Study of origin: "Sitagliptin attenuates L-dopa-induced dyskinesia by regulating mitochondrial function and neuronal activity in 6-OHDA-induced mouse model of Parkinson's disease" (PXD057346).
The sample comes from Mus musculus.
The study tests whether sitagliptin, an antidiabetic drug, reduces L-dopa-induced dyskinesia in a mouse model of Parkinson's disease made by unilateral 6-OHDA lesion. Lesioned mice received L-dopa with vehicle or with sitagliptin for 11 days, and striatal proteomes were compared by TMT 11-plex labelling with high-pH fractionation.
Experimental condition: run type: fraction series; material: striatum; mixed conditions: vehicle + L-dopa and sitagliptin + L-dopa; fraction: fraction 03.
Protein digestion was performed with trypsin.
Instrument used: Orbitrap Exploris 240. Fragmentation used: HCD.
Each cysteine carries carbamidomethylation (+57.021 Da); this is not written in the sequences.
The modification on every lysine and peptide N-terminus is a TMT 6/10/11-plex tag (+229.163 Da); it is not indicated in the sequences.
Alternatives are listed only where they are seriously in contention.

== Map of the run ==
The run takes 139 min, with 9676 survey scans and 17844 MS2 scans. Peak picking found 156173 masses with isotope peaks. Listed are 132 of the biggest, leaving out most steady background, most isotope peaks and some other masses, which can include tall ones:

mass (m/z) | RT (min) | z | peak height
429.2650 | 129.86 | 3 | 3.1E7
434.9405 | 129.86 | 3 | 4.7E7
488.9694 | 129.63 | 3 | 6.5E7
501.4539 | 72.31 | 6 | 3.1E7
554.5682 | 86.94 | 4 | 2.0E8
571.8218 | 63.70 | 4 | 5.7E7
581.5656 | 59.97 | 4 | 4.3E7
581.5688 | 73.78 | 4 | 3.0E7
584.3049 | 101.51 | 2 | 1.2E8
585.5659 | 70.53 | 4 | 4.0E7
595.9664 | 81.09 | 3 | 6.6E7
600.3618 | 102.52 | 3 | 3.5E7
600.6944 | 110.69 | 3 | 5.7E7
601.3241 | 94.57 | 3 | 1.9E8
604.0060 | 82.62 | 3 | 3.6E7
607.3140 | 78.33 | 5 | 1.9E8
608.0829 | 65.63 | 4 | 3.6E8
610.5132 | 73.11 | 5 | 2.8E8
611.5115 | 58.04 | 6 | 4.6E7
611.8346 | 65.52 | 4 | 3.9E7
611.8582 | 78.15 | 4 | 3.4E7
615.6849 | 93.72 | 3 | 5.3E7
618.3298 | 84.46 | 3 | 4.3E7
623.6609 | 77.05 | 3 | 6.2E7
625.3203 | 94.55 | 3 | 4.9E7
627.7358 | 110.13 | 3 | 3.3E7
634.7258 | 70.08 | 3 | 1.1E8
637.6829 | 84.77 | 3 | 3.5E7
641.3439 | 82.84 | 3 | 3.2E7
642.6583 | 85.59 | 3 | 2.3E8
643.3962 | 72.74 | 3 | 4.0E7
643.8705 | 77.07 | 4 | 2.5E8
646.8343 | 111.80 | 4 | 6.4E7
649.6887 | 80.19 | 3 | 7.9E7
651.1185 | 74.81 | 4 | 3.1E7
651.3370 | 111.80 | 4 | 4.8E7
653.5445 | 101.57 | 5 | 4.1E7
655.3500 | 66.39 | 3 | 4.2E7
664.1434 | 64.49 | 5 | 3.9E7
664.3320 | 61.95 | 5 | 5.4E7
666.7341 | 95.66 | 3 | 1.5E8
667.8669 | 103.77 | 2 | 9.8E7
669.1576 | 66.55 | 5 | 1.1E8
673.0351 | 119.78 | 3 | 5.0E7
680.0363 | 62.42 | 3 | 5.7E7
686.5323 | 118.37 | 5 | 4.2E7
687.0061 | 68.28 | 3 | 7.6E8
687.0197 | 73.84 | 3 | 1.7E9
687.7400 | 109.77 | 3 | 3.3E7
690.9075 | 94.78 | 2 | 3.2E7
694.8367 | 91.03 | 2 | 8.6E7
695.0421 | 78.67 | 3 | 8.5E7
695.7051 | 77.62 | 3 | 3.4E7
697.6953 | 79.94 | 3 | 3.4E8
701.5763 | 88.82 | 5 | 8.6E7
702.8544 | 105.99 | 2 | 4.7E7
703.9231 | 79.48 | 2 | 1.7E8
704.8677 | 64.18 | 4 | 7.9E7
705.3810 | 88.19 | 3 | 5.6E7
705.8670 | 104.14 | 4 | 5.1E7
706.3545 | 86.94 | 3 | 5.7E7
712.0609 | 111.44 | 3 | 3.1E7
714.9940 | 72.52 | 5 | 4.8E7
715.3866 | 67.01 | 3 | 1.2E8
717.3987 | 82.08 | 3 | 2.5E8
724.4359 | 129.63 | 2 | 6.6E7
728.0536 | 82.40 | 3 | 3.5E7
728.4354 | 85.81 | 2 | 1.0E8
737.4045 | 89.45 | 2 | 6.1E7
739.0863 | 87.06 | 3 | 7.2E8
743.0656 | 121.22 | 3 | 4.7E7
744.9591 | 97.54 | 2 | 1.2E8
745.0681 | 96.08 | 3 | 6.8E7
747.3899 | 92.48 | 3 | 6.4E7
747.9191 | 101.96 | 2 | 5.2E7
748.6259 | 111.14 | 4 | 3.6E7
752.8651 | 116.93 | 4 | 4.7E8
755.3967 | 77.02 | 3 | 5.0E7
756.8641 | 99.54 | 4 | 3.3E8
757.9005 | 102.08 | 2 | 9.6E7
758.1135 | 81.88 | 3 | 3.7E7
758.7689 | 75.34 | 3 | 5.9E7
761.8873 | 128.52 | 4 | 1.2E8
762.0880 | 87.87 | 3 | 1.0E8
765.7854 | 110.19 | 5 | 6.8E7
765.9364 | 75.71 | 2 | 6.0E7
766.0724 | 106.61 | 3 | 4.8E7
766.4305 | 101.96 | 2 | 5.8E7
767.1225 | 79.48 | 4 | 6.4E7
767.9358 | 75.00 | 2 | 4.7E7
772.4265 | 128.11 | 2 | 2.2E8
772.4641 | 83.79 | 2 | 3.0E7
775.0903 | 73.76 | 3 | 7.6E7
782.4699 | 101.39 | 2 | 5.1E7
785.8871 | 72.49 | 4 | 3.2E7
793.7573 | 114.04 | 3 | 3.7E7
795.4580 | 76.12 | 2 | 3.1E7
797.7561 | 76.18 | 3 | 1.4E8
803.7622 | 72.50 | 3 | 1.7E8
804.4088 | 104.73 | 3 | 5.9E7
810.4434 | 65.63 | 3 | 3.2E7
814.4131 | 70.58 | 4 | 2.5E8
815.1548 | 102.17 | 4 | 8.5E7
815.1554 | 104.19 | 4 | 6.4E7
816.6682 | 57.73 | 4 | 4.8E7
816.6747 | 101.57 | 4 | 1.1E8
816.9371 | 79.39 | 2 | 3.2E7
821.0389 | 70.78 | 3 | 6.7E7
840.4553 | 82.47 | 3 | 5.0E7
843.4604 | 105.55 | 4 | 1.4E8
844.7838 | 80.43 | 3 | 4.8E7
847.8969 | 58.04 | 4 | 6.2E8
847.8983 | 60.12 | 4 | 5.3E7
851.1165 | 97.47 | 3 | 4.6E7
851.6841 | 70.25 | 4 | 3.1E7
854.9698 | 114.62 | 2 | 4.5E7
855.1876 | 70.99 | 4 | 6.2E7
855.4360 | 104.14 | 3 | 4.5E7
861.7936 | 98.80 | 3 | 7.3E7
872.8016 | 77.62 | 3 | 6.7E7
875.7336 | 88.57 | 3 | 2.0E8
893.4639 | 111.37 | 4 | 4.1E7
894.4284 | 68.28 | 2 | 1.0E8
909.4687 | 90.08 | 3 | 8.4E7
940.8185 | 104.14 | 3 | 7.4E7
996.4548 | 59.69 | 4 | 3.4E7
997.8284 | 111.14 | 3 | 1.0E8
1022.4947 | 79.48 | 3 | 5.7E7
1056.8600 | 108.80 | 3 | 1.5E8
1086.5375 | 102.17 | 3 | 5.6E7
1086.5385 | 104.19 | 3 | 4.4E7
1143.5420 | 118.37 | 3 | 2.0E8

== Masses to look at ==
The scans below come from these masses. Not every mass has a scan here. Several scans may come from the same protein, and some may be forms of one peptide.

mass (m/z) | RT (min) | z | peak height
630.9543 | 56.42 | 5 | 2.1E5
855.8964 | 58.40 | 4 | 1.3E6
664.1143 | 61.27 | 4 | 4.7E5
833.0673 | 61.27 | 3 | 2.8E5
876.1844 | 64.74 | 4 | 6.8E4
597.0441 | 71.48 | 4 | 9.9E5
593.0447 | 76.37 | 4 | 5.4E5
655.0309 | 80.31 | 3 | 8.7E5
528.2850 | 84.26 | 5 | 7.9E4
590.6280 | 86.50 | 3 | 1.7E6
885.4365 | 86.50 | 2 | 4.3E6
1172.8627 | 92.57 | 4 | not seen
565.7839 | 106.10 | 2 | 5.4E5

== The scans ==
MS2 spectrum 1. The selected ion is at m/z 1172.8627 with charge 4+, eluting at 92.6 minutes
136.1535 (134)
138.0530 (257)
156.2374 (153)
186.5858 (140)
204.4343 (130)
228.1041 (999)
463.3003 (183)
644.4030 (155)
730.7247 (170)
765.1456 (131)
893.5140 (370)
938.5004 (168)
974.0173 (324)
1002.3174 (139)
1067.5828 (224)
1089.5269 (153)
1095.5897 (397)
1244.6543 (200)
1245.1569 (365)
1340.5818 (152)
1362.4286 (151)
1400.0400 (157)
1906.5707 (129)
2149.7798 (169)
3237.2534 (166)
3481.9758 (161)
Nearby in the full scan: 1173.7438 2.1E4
Possible sequences:
- KKLDDQSEDEALELEGPLIM[+15.9949]PGSGSIYSSPGLYSK with an M+2 precursor (confidence 45%)
- KKLDDQSEDEALELEGPLIMP[+15.9949]GSGSIYSSPGLYSK with an M+2 precursor (confidence 15%)
- something unlisted (confidence 40%)
Localization is not certain.
Matched peaks, assuming the first: 463.3003 = y2 | 644.4030 = b5++ | 893.5140 = y6 | 938.5004 = b10++ | 974.0173 = b11++ | 1067.5828 = y8 | 1244.6543 = b16++ | 1245.1569 = b16++ 13C

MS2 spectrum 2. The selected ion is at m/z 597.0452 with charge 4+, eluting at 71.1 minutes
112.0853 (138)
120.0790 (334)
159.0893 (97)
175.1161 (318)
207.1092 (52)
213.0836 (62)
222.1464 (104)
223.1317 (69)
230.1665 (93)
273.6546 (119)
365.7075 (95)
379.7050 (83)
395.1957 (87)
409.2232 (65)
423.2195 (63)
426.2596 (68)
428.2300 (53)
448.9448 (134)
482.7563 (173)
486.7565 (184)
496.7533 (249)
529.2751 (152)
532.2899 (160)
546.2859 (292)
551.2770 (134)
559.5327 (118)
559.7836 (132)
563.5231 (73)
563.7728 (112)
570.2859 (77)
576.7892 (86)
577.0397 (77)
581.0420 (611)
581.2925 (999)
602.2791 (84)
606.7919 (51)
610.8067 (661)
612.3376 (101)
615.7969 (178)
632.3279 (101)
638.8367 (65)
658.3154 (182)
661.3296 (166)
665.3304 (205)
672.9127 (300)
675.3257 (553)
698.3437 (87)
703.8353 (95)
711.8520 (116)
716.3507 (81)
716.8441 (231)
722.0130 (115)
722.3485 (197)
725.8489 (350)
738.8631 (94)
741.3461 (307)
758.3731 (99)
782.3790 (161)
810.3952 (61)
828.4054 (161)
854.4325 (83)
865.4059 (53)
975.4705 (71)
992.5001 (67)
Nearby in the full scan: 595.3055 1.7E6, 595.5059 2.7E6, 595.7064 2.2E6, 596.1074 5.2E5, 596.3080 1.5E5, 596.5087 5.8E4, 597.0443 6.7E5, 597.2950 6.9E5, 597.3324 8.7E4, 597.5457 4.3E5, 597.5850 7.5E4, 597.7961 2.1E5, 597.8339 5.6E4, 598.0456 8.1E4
Possible sequences:
- GRWESFVEETLM[+15.9949]ETNRR (confidence 99%)
Matched peaks: 112.0853 = immonium R-NH3 | 120.0790 = immonium F | 159.0893 = immonium W | 175.1161 = y1 | 222.1464 = b2++ | 223.1317 = y3++ | 230.1665 = cleaved tag | 273.6546 = y4++ | 379.7050 = b4++ | 423.2195 = b5++ | 426.2596 = b2-NH3 | 428.2300 = y3-NH3 | 496.7533 = b6++ | 529.2751 = y4-NH3 | 546.2859 = b7++ | 581.0420 = p-CH4SO++++ | 581.2925 = p-CH4SO++++ 13C | 610.8067 = b8++ | 612.3376 = b3-NH3 | 658.3154 = y5-NH3 | 675.3257 = b9++ | 716.8441 = b10-H2O++ | 725.8489 = b10++ | 758.3731 = y6-CH4SO | 828.4054 = b5-NH3 | 975.4705 = b6-NH3 | 992.5001 = b6

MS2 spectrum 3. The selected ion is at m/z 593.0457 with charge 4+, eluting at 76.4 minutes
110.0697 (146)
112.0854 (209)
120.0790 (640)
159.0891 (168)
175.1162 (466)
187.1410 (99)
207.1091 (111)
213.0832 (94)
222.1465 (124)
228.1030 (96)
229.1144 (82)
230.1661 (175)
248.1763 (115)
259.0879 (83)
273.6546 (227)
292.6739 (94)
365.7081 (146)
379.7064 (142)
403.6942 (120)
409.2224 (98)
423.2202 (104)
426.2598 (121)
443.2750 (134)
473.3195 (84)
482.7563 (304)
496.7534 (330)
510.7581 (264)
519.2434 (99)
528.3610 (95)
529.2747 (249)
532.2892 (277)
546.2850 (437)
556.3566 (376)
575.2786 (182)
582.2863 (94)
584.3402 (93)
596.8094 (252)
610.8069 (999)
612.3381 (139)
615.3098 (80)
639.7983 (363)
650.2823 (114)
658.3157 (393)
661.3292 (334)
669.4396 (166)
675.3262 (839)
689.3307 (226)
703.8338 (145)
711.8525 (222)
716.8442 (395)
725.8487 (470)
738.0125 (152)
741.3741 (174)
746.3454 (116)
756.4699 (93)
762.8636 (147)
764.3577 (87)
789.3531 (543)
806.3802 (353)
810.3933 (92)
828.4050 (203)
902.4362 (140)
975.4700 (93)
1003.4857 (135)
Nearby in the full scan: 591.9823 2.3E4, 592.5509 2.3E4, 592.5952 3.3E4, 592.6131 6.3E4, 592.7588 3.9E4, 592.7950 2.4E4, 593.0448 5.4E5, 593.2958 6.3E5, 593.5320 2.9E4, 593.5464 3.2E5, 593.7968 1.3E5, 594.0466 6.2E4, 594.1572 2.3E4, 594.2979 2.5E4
Compared with scan 2, this peptide measures about 16.00 Da lighter. Recurring here: that scan's b5++, b6++, b7++, b8++, b9++, b10++, y1 and y4++.
Possible sequences:
- GRWESFVEETLMETNRR (confidence 99%)
Matched peaks: 112.0854 = immonium R-NH3 | 120.0790 = immonium F | 159.0891 = immonium W | 175.1162 = y1 | 222.1465 = b2++ | 229.1144 = internal-VE | 230.1661 = cleaved tag | 259.0879 = internal-EE | 273.6546 = y4++ | 379.7064 = b4++ | 403.6942 = y6++ | 423.2202 = b5++ | 426.2598 = b2-NH3 | 496.7534 = b6++ | 510.7581 = y8++ | 529.2747 = y4-NH3 | 546.2850 = b7++ | 575.2786 = y9++ | 610.8069 = b8++ | 612.3381 = b3-NH3 | 639.7983 = y10++ | 658.3157 = y5-NH3 | 675.3262 = b9++ | 689.3307 = y11++ | 716.8442 = b10-H2O++ | 725.8487 = b10++ | 741.3741 = b4-NH3 | 762.8636 = y12++ | 789.3531 = y6-NH3 | 806.3802 = y6 | 828.4050 = b5-NH3 | 902.4362 = y7-NH3 | 975.4700 = b6-NH3 | 1003.4857 = y8-NH3

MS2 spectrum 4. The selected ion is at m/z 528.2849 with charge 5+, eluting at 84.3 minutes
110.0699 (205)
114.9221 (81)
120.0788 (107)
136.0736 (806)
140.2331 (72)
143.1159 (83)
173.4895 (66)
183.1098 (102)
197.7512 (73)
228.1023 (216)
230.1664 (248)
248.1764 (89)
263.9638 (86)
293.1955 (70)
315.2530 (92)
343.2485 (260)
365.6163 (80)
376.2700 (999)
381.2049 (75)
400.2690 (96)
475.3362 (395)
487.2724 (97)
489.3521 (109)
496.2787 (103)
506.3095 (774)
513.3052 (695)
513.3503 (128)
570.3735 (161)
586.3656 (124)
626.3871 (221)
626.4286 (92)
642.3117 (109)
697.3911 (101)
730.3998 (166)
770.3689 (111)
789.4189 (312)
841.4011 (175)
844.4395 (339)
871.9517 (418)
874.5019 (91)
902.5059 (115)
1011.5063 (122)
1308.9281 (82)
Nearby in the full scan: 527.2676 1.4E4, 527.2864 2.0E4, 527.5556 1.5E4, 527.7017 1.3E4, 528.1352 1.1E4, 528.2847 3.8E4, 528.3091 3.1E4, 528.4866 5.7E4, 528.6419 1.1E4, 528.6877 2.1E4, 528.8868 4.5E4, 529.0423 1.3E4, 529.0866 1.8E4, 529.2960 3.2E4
Possible sequences:
- LYPEGLAQLARADDYEQVK (confidence 90%)
Matched peaks: 136.0736 = immonium Y | 230.1664 = cleaved tag | 315.2530 = a1 | 343.2485 = b1 | 376.2700 = y1 | 475.3362 = y2 | 506.3095 = b2 | 586.3656 = y3-NH3 | 789.4189 = b5 | 871.9517 = b14++ | 902.5059 = b6
Apparently also in the isolation window: GLLGCNIIPLQR [z=3] - 400.2690 = b2 | 513.3052 = y4 | 513.3503 = b3 | 570.3735 = b4 | 626.3871 = y5 | 730.3998 = b5 | 844.4395 = b6

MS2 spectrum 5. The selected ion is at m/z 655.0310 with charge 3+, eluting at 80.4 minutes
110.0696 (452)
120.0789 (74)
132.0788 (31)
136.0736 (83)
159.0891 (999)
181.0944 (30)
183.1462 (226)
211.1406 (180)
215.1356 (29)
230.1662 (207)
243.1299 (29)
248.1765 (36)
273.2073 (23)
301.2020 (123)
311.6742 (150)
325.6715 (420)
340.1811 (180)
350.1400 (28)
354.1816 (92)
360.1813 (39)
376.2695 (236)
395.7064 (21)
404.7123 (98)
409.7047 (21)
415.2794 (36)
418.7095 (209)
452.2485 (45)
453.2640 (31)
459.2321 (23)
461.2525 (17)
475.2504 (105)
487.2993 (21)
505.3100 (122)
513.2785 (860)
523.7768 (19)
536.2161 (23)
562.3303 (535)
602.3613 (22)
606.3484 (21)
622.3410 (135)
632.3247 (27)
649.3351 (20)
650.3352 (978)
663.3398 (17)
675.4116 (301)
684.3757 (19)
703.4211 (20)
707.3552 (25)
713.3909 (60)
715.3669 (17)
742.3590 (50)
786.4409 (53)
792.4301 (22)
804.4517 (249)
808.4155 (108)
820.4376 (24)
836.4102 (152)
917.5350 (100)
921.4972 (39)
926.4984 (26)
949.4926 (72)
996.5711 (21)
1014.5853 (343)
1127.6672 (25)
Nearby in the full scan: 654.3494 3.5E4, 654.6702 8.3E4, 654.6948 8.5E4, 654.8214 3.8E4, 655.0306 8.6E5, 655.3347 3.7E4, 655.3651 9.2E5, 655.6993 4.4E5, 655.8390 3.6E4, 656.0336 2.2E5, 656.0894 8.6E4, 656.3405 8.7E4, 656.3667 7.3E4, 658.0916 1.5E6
Possible sequences:
- APDHWLPLEIGEK (confidence 99%)
Matched peaks: 110.0696 = immonium H | 159.0891 = immonium W | 183.1462 = internal-LP-CO | 211.1406 = internal-LP | 215.1356 = internal-LE-CO | 230.1662 = cleaved tag | 243.1299 = internal-LE | 273.2073 = a1 | 301.2020 = b1 | 325.6715 = b4++ | 340.1811 = internal-PLE | 350.1400 = internal-PDH | 376.2695 = y1 | 409.7047 = b5-H2O++ | 418.7095 = b5++ | 453.2640 = internal-LPLE | 475.2504 = b6++ | 487.2993 = y2-H2O | 505.3100 = y2 | 513.2785 = b3 | 523.7768 = b7++ | 536.2161 = internal-PDHW | 562.3303 = y3 | 622.3410 = a4 | 632.3247 = b4-H2O | 650.3352 = b4 | 675.4116 = y4 | 786.4409 = y5-H2O | 804.4517 = y5 | 808.4155 = a5 | 836.4102 = b5 | 917.5350 = y6 | 921.4972 = a6 | 949.4926 = b6 | 996.5711 = y7-H2O | 1014.5853 = y7 | 1127.6672 = y8

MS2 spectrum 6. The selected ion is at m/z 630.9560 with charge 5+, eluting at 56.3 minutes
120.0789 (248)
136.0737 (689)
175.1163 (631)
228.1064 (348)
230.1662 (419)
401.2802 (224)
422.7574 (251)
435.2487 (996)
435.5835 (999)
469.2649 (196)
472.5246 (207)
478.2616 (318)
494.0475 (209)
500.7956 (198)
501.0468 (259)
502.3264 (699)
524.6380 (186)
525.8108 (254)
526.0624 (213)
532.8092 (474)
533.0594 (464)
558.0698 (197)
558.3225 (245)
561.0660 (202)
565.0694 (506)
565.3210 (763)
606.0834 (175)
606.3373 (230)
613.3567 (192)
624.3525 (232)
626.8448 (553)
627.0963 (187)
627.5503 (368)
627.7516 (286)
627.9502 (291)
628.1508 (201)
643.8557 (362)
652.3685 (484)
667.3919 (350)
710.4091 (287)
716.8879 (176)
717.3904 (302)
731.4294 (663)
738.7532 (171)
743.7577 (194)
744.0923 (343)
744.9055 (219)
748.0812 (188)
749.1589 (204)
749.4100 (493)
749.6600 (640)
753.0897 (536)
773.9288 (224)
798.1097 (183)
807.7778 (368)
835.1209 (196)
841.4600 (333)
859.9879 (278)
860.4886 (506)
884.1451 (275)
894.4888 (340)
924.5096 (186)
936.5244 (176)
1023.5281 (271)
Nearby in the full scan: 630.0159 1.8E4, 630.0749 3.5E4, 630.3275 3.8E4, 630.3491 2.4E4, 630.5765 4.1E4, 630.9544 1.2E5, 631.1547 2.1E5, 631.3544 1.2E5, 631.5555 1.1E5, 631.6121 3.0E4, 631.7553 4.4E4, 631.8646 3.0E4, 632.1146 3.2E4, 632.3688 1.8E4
Possible sequences:
- KANRPYDEPKLQEYTQTILR (confidence 90%)
Matched peaks: 136.0737 = immonium Y | 175.1163 = y1 | 230.1662 = cleaved tag | 401.2802 = y3 | 435.2487 = b7+++ | 435.5835 = b7+++ 13C | 478.2616 = b8+++ | 502.3264 = y4 | 613.3567 = y5-NH3 | 627.5503 = p-NH3^5 | 627.7516 = p-NH3^5 13C | 627.9502 = p-NH3^5 13C2 | 628.1508 = p-NH3^5 13C3 | 643.8557 = b7-NH3++ | 652.3685 = b7++ | 667.3919 = b11+++ | 716.8879 = b8++ | 717.3904 = b8++ 13C | 731.4294 = y6 | 753.0897 = b13+++ | 859.9879 = y12++ | 860.4886 = y12++ 13C | 894.4888 = y7 | 924.5096 = y13++ | 1023.5281 = y8

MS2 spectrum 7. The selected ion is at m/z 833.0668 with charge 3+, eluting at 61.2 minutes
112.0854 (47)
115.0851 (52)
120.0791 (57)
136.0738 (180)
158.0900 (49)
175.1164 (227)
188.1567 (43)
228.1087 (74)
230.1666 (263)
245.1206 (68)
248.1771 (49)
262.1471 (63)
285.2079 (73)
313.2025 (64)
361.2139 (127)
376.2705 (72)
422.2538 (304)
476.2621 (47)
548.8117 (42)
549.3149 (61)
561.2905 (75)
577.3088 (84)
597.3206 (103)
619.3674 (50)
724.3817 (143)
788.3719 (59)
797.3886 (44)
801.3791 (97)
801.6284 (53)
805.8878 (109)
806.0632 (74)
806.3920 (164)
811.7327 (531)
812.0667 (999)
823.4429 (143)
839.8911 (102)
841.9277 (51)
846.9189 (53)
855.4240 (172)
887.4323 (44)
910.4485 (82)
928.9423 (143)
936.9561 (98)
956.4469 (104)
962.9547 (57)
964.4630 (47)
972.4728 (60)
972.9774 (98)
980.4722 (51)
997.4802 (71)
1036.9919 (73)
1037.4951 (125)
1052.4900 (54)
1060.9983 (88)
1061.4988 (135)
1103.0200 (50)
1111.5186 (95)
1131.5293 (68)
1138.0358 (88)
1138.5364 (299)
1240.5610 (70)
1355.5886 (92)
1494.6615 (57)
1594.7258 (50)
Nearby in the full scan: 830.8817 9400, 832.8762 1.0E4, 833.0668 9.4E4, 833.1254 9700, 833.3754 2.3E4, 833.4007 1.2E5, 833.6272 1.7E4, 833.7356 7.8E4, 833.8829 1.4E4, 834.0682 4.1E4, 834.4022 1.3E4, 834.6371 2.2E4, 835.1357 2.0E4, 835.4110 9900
Possible sequences:
- M[+15.9949]YTFVVRDENSSVYAEVSR (confidence 99%)
Matched peaks: 112.0854 = immonium R-NH3 | 120.0791 = immonium F | 136.0738 = immonium Y | 158.0900 = y1-NH3 | 175.1164 = y1 | 230.1666 = cleaved tag | 245.1206 = y2-NH3 | 262.1471 = y2 | 361.2139 = y3 | 476.2621 = b2-CH4SO | 561.2905 = y5 | 577.3088 = b3-CH4SO | 788.3719 = b4 | 805.8878 = y14++ | 806.3920 = y7-NH3 | 811.7327 = p-CH4SO+++ | 812.0667 = p-CH4SO+++ 13C | 823.4429 = b5-CH4SO | 887.4323 = b13++ | 910.4485 = y8 | 928.9423 = y16++ | 997.4802 = y9 | 1052.4900 = y18-NH3++ | 1060.9983 = y18++ | 1061.4988 = y18++ 13C | 1111.5186 = y10 | 1240.5610 = y11 | 1355.5886 = y12 | 1494.6615 = y13-NH3

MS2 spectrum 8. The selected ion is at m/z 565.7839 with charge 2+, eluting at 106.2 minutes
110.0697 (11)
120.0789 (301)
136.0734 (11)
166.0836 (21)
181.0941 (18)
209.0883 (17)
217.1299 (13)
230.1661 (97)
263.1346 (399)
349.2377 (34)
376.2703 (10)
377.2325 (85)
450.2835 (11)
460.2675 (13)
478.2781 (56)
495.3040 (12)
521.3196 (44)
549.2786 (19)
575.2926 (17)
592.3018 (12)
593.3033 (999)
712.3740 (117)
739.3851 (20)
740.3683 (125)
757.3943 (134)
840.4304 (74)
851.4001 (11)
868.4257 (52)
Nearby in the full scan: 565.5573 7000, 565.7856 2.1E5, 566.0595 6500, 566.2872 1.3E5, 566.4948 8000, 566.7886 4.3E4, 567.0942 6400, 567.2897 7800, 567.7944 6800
Possible sequences:
- FTDFQPF (confidence 99%)
Matched peaks: 120.0789 = immonium F | 166.0836 = y1 | 230.1661 = cleaved tag | 263.1346 = y2 | 349.2377 = a1 | 377.2325 = b1 | 450.2835 = a2 | 460.2675 = b2-H2O | 478.2781 = b2 | 575.2926 = b3-H2O | 593.3033 = b3 | 712.3740 = a4 | 740.3683 = b4 | 840.4304 = a5 | 851.4001 = b5-NH3 | 868.4257 = b5

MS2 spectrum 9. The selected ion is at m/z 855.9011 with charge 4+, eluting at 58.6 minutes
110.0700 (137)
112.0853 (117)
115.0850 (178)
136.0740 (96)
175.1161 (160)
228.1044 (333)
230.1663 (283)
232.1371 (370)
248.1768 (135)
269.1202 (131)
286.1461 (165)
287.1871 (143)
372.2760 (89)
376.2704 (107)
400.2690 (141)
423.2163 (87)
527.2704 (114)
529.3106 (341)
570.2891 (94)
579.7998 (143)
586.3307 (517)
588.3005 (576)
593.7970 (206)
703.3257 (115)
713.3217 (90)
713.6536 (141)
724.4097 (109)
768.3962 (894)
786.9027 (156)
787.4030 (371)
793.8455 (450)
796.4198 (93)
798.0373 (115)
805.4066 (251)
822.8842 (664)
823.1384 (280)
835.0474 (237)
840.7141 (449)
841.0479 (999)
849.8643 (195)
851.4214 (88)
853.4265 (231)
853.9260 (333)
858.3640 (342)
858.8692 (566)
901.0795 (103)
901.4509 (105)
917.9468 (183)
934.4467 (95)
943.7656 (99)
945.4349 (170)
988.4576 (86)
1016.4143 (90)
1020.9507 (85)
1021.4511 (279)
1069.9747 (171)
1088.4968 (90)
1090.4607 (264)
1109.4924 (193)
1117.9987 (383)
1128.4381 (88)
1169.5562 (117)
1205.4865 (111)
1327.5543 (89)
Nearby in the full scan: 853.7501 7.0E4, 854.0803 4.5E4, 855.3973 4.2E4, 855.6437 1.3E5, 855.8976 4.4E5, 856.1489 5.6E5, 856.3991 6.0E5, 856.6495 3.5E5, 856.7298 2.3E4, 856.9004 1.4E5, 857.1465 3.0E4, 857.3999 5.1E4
Possible sequences: unknown

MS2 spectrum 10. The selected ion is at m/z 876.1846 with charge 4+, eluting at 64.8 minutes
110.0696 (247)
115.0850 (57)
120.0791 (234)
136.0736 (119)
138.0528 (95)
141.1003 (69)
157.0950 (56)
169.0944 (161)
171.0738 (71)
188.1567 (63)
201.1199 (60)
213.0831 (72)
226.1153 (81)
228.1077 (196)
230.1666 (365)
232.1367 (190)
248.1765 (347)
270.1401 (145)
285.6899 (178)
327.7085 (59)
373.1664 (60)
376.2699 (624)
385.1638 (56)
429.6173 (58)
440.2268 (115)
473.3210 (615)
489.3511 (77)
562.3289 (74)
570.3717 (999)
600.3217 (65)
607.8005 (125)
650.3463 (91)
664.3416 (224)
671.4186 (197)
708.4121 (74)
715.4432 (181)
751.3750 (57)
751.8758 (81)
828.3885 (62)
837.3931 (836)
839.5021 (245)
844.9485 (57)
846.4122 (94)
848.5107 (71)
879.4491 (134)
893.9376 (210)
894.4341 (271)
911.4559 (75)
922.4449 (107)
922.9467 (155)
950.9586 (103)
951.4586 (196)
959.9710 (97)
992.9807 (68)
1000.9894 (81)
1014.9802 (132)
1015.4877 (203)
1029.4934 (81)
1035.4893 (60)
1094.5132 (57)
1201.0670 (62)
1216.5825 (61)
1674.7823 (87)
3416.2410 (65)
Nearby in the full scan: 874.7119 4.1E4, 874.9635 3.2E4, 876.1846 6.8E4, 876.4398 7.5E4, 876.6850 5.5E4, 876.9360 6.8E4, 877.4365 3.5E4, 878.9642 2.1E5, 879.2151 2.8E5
Possible sequences:
- GSHRPDYTALSSGDIGGQTGVDFDPATPPK (confidence 99%)
Matched peaks: 110.0696 = immonium H | 120.0791 = immonium F | 136.0736 = immonium Y | 141.1003 = internal-PA-CO | 157.0950 = internal-GV | 169.0944 = internal-PA | 201.1199 = internal-LS | 213.0831 = internal-PD | 230.1666 = cleaved tag | 270.1401 = internal-PAT | 285.6899 = y3++ | 373.1664 = internal-SGDI | 376.2699 = y1 | 385.1638 = internal-DPAT | 440.2268 = b6++ | 473.3210 = y2 | 570.3717 = y3 | 607.8005 = b9++ | 650.3463 = b4-NH3 | 664.3416 = b10++ | 671.4186 = y4 | 751.3750 = b12++ | 751.8758 = b12++ 13C | 828.3885 = b14-H2O++ | 837.3931 = b14++ | 839.5021 = y6 | 879.4491 = b6 | 893.9376 = b15++ | 894.4341 = b15++ 13C | 922.4449 = b16++ | 922.9467 = b16++ 13C | 950.9586 = b17++ | 951.4586 = b17++ 13C | 1000.9894 = y18++ | 1014.9802 = b18++ | 1015.4877 = b18++ 13C | 1201.0670 = b22++

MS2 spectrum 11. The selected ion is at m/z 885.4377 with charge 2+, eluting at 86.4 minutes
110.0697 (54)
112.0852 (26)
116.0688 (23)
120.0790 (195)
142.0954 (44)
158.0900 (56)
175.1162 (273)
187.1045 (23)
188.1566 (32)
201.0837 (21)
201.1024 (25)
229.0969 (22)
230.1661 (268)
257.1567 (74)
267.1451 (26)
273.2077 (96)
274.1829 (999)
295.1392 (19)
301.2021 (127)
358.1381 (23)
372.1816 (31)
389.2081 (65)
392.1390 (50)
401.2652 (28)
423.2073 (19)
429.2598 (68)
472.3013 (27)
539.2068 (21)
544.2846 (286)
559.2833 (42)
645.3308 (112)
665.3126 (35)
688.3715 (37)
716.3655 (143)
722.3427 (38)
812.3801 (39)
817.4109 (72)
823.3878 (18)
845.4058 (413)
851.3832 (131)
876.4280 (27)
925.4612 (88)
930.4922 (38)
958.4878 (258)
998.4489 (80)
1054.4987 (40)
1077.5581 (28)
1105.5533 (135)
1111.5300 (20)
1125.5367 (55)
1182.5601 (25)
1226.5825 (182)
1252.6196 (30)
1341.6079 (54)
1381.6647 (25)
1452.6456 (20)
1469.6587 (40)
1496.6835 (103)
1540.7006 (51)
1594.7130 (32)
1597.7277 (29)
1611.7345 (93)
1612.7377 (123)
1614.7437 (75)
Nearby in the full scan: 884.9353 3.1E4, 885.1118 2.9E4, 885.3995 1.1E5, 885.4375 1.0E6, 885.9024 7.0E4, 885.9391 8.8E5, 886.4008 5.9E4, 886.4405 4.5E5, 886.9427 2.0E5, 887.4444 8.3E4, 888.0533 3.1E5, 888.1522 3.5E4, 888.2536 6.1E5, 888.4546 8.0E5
Possible sequences:
- AQDTAELFFEDVR (confidence 99%)
Matched peaks: 112.0852 = immonium R-NH3 | 120.0790 = immonium F | 158.0900 = y1-NH3 | 175.1162 = y1 | 201.0837 = internal-AE | 230.1661 = cleaved tag | 257.1567 = y2-NH3 | 267.1451 = internal-FF-CO | 273.2077 = a1 | 274.1829 = y2 | 295.1392 = internal-FF | 301.2021 = b1 | 372.1816 = y3-NH3 | 389.2081 = y3 | 392.1390 = internal-FED | 401.2652 = a2 | 429.2598 = b2 | 539.2068 = internal-FFED | 544.2846 = b3 | 645.3308 = b4 | 665.3126 = y5 | 688.3715 = a5 | 716.3655 = b5 | 812.3801 = y6 | 817.4109 = a6 | 845.4058 = b6 | 876.4280 = p-H2O++ | 925.4612 = y7 | 930.4922 = a7 | 958.4878 = b7 | 1054.4987 = y8 | 1077.5581 = a8 | 1105.5533 = b8 | 1125.5367 = y9 | 1226.5825 = y10 | 1252.6196 = b9 | 1341.6079 = y11 | 1381.6647 = b10 | 1452.6456 = y12-NH3 | 1469.6587 = y12 | 1496.6835 = b11

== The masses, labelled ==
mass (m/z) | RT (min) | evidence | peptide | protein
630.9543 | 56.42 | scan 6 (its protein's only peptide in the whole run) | KANRPYDEPKLQEYTQTILR | Calb2 (rests on one peptide)
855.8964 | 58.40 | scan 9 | unknown | -
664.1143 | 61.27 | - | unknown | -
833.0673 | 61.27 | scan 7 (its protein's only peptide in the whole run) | M[+15.9949]YTFVVRDENSSVYAEVSR | Ttl (rests on one peptide)
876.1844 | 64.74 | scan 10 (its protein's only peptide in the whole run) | GSHRPDYTALSSGDIGGQTGVDFDPATPPK | Lzts1 (rests on one peptide)
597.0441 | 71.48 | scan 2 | GRWESFVEETLM[+15.9949]ETNRR | Ppp6r2
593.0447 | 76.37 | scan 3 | GRWESFVEETLMETNRR | Ppp6r2
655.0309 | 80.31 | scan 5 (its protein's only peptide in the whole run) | APDHWLPLEIGEK | Lipt1 (rests on one peptide)
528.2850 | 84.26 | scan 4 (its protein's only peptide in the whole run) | LYPEGLAQLARADDYEQVK | Atp6v0d1 (rests on one peptide)
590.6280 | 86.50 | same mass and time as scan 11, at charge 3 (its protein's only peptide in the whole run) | AQDTAELFFEDVR | Acadl (rests on one peptide)
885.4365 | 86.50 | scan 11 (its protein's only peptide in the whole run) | AQDTAELFFEDVR | Acadl (rests on one peptide)
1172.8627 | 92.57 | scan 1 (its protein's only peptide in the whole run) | KKLDDQSEDEALELEGPLIM[+15.9949]PGSGSIYSSPGLYSK with an M+2 precursor (only a guess) | Fermt2, if the peptide is right (rests on one peptide)
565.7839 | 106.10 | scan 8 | FTDFQPF | Ppp6r2

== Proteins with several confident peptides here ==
- Scans 2, 3 and 8: 2 peptides of Serine/threonine-protein phosphatase 6 regulatory subunit 2 (Ppp6r2, Q8R3Q2). These scans cover residues 515-531 and 729-735 of its 923 residues.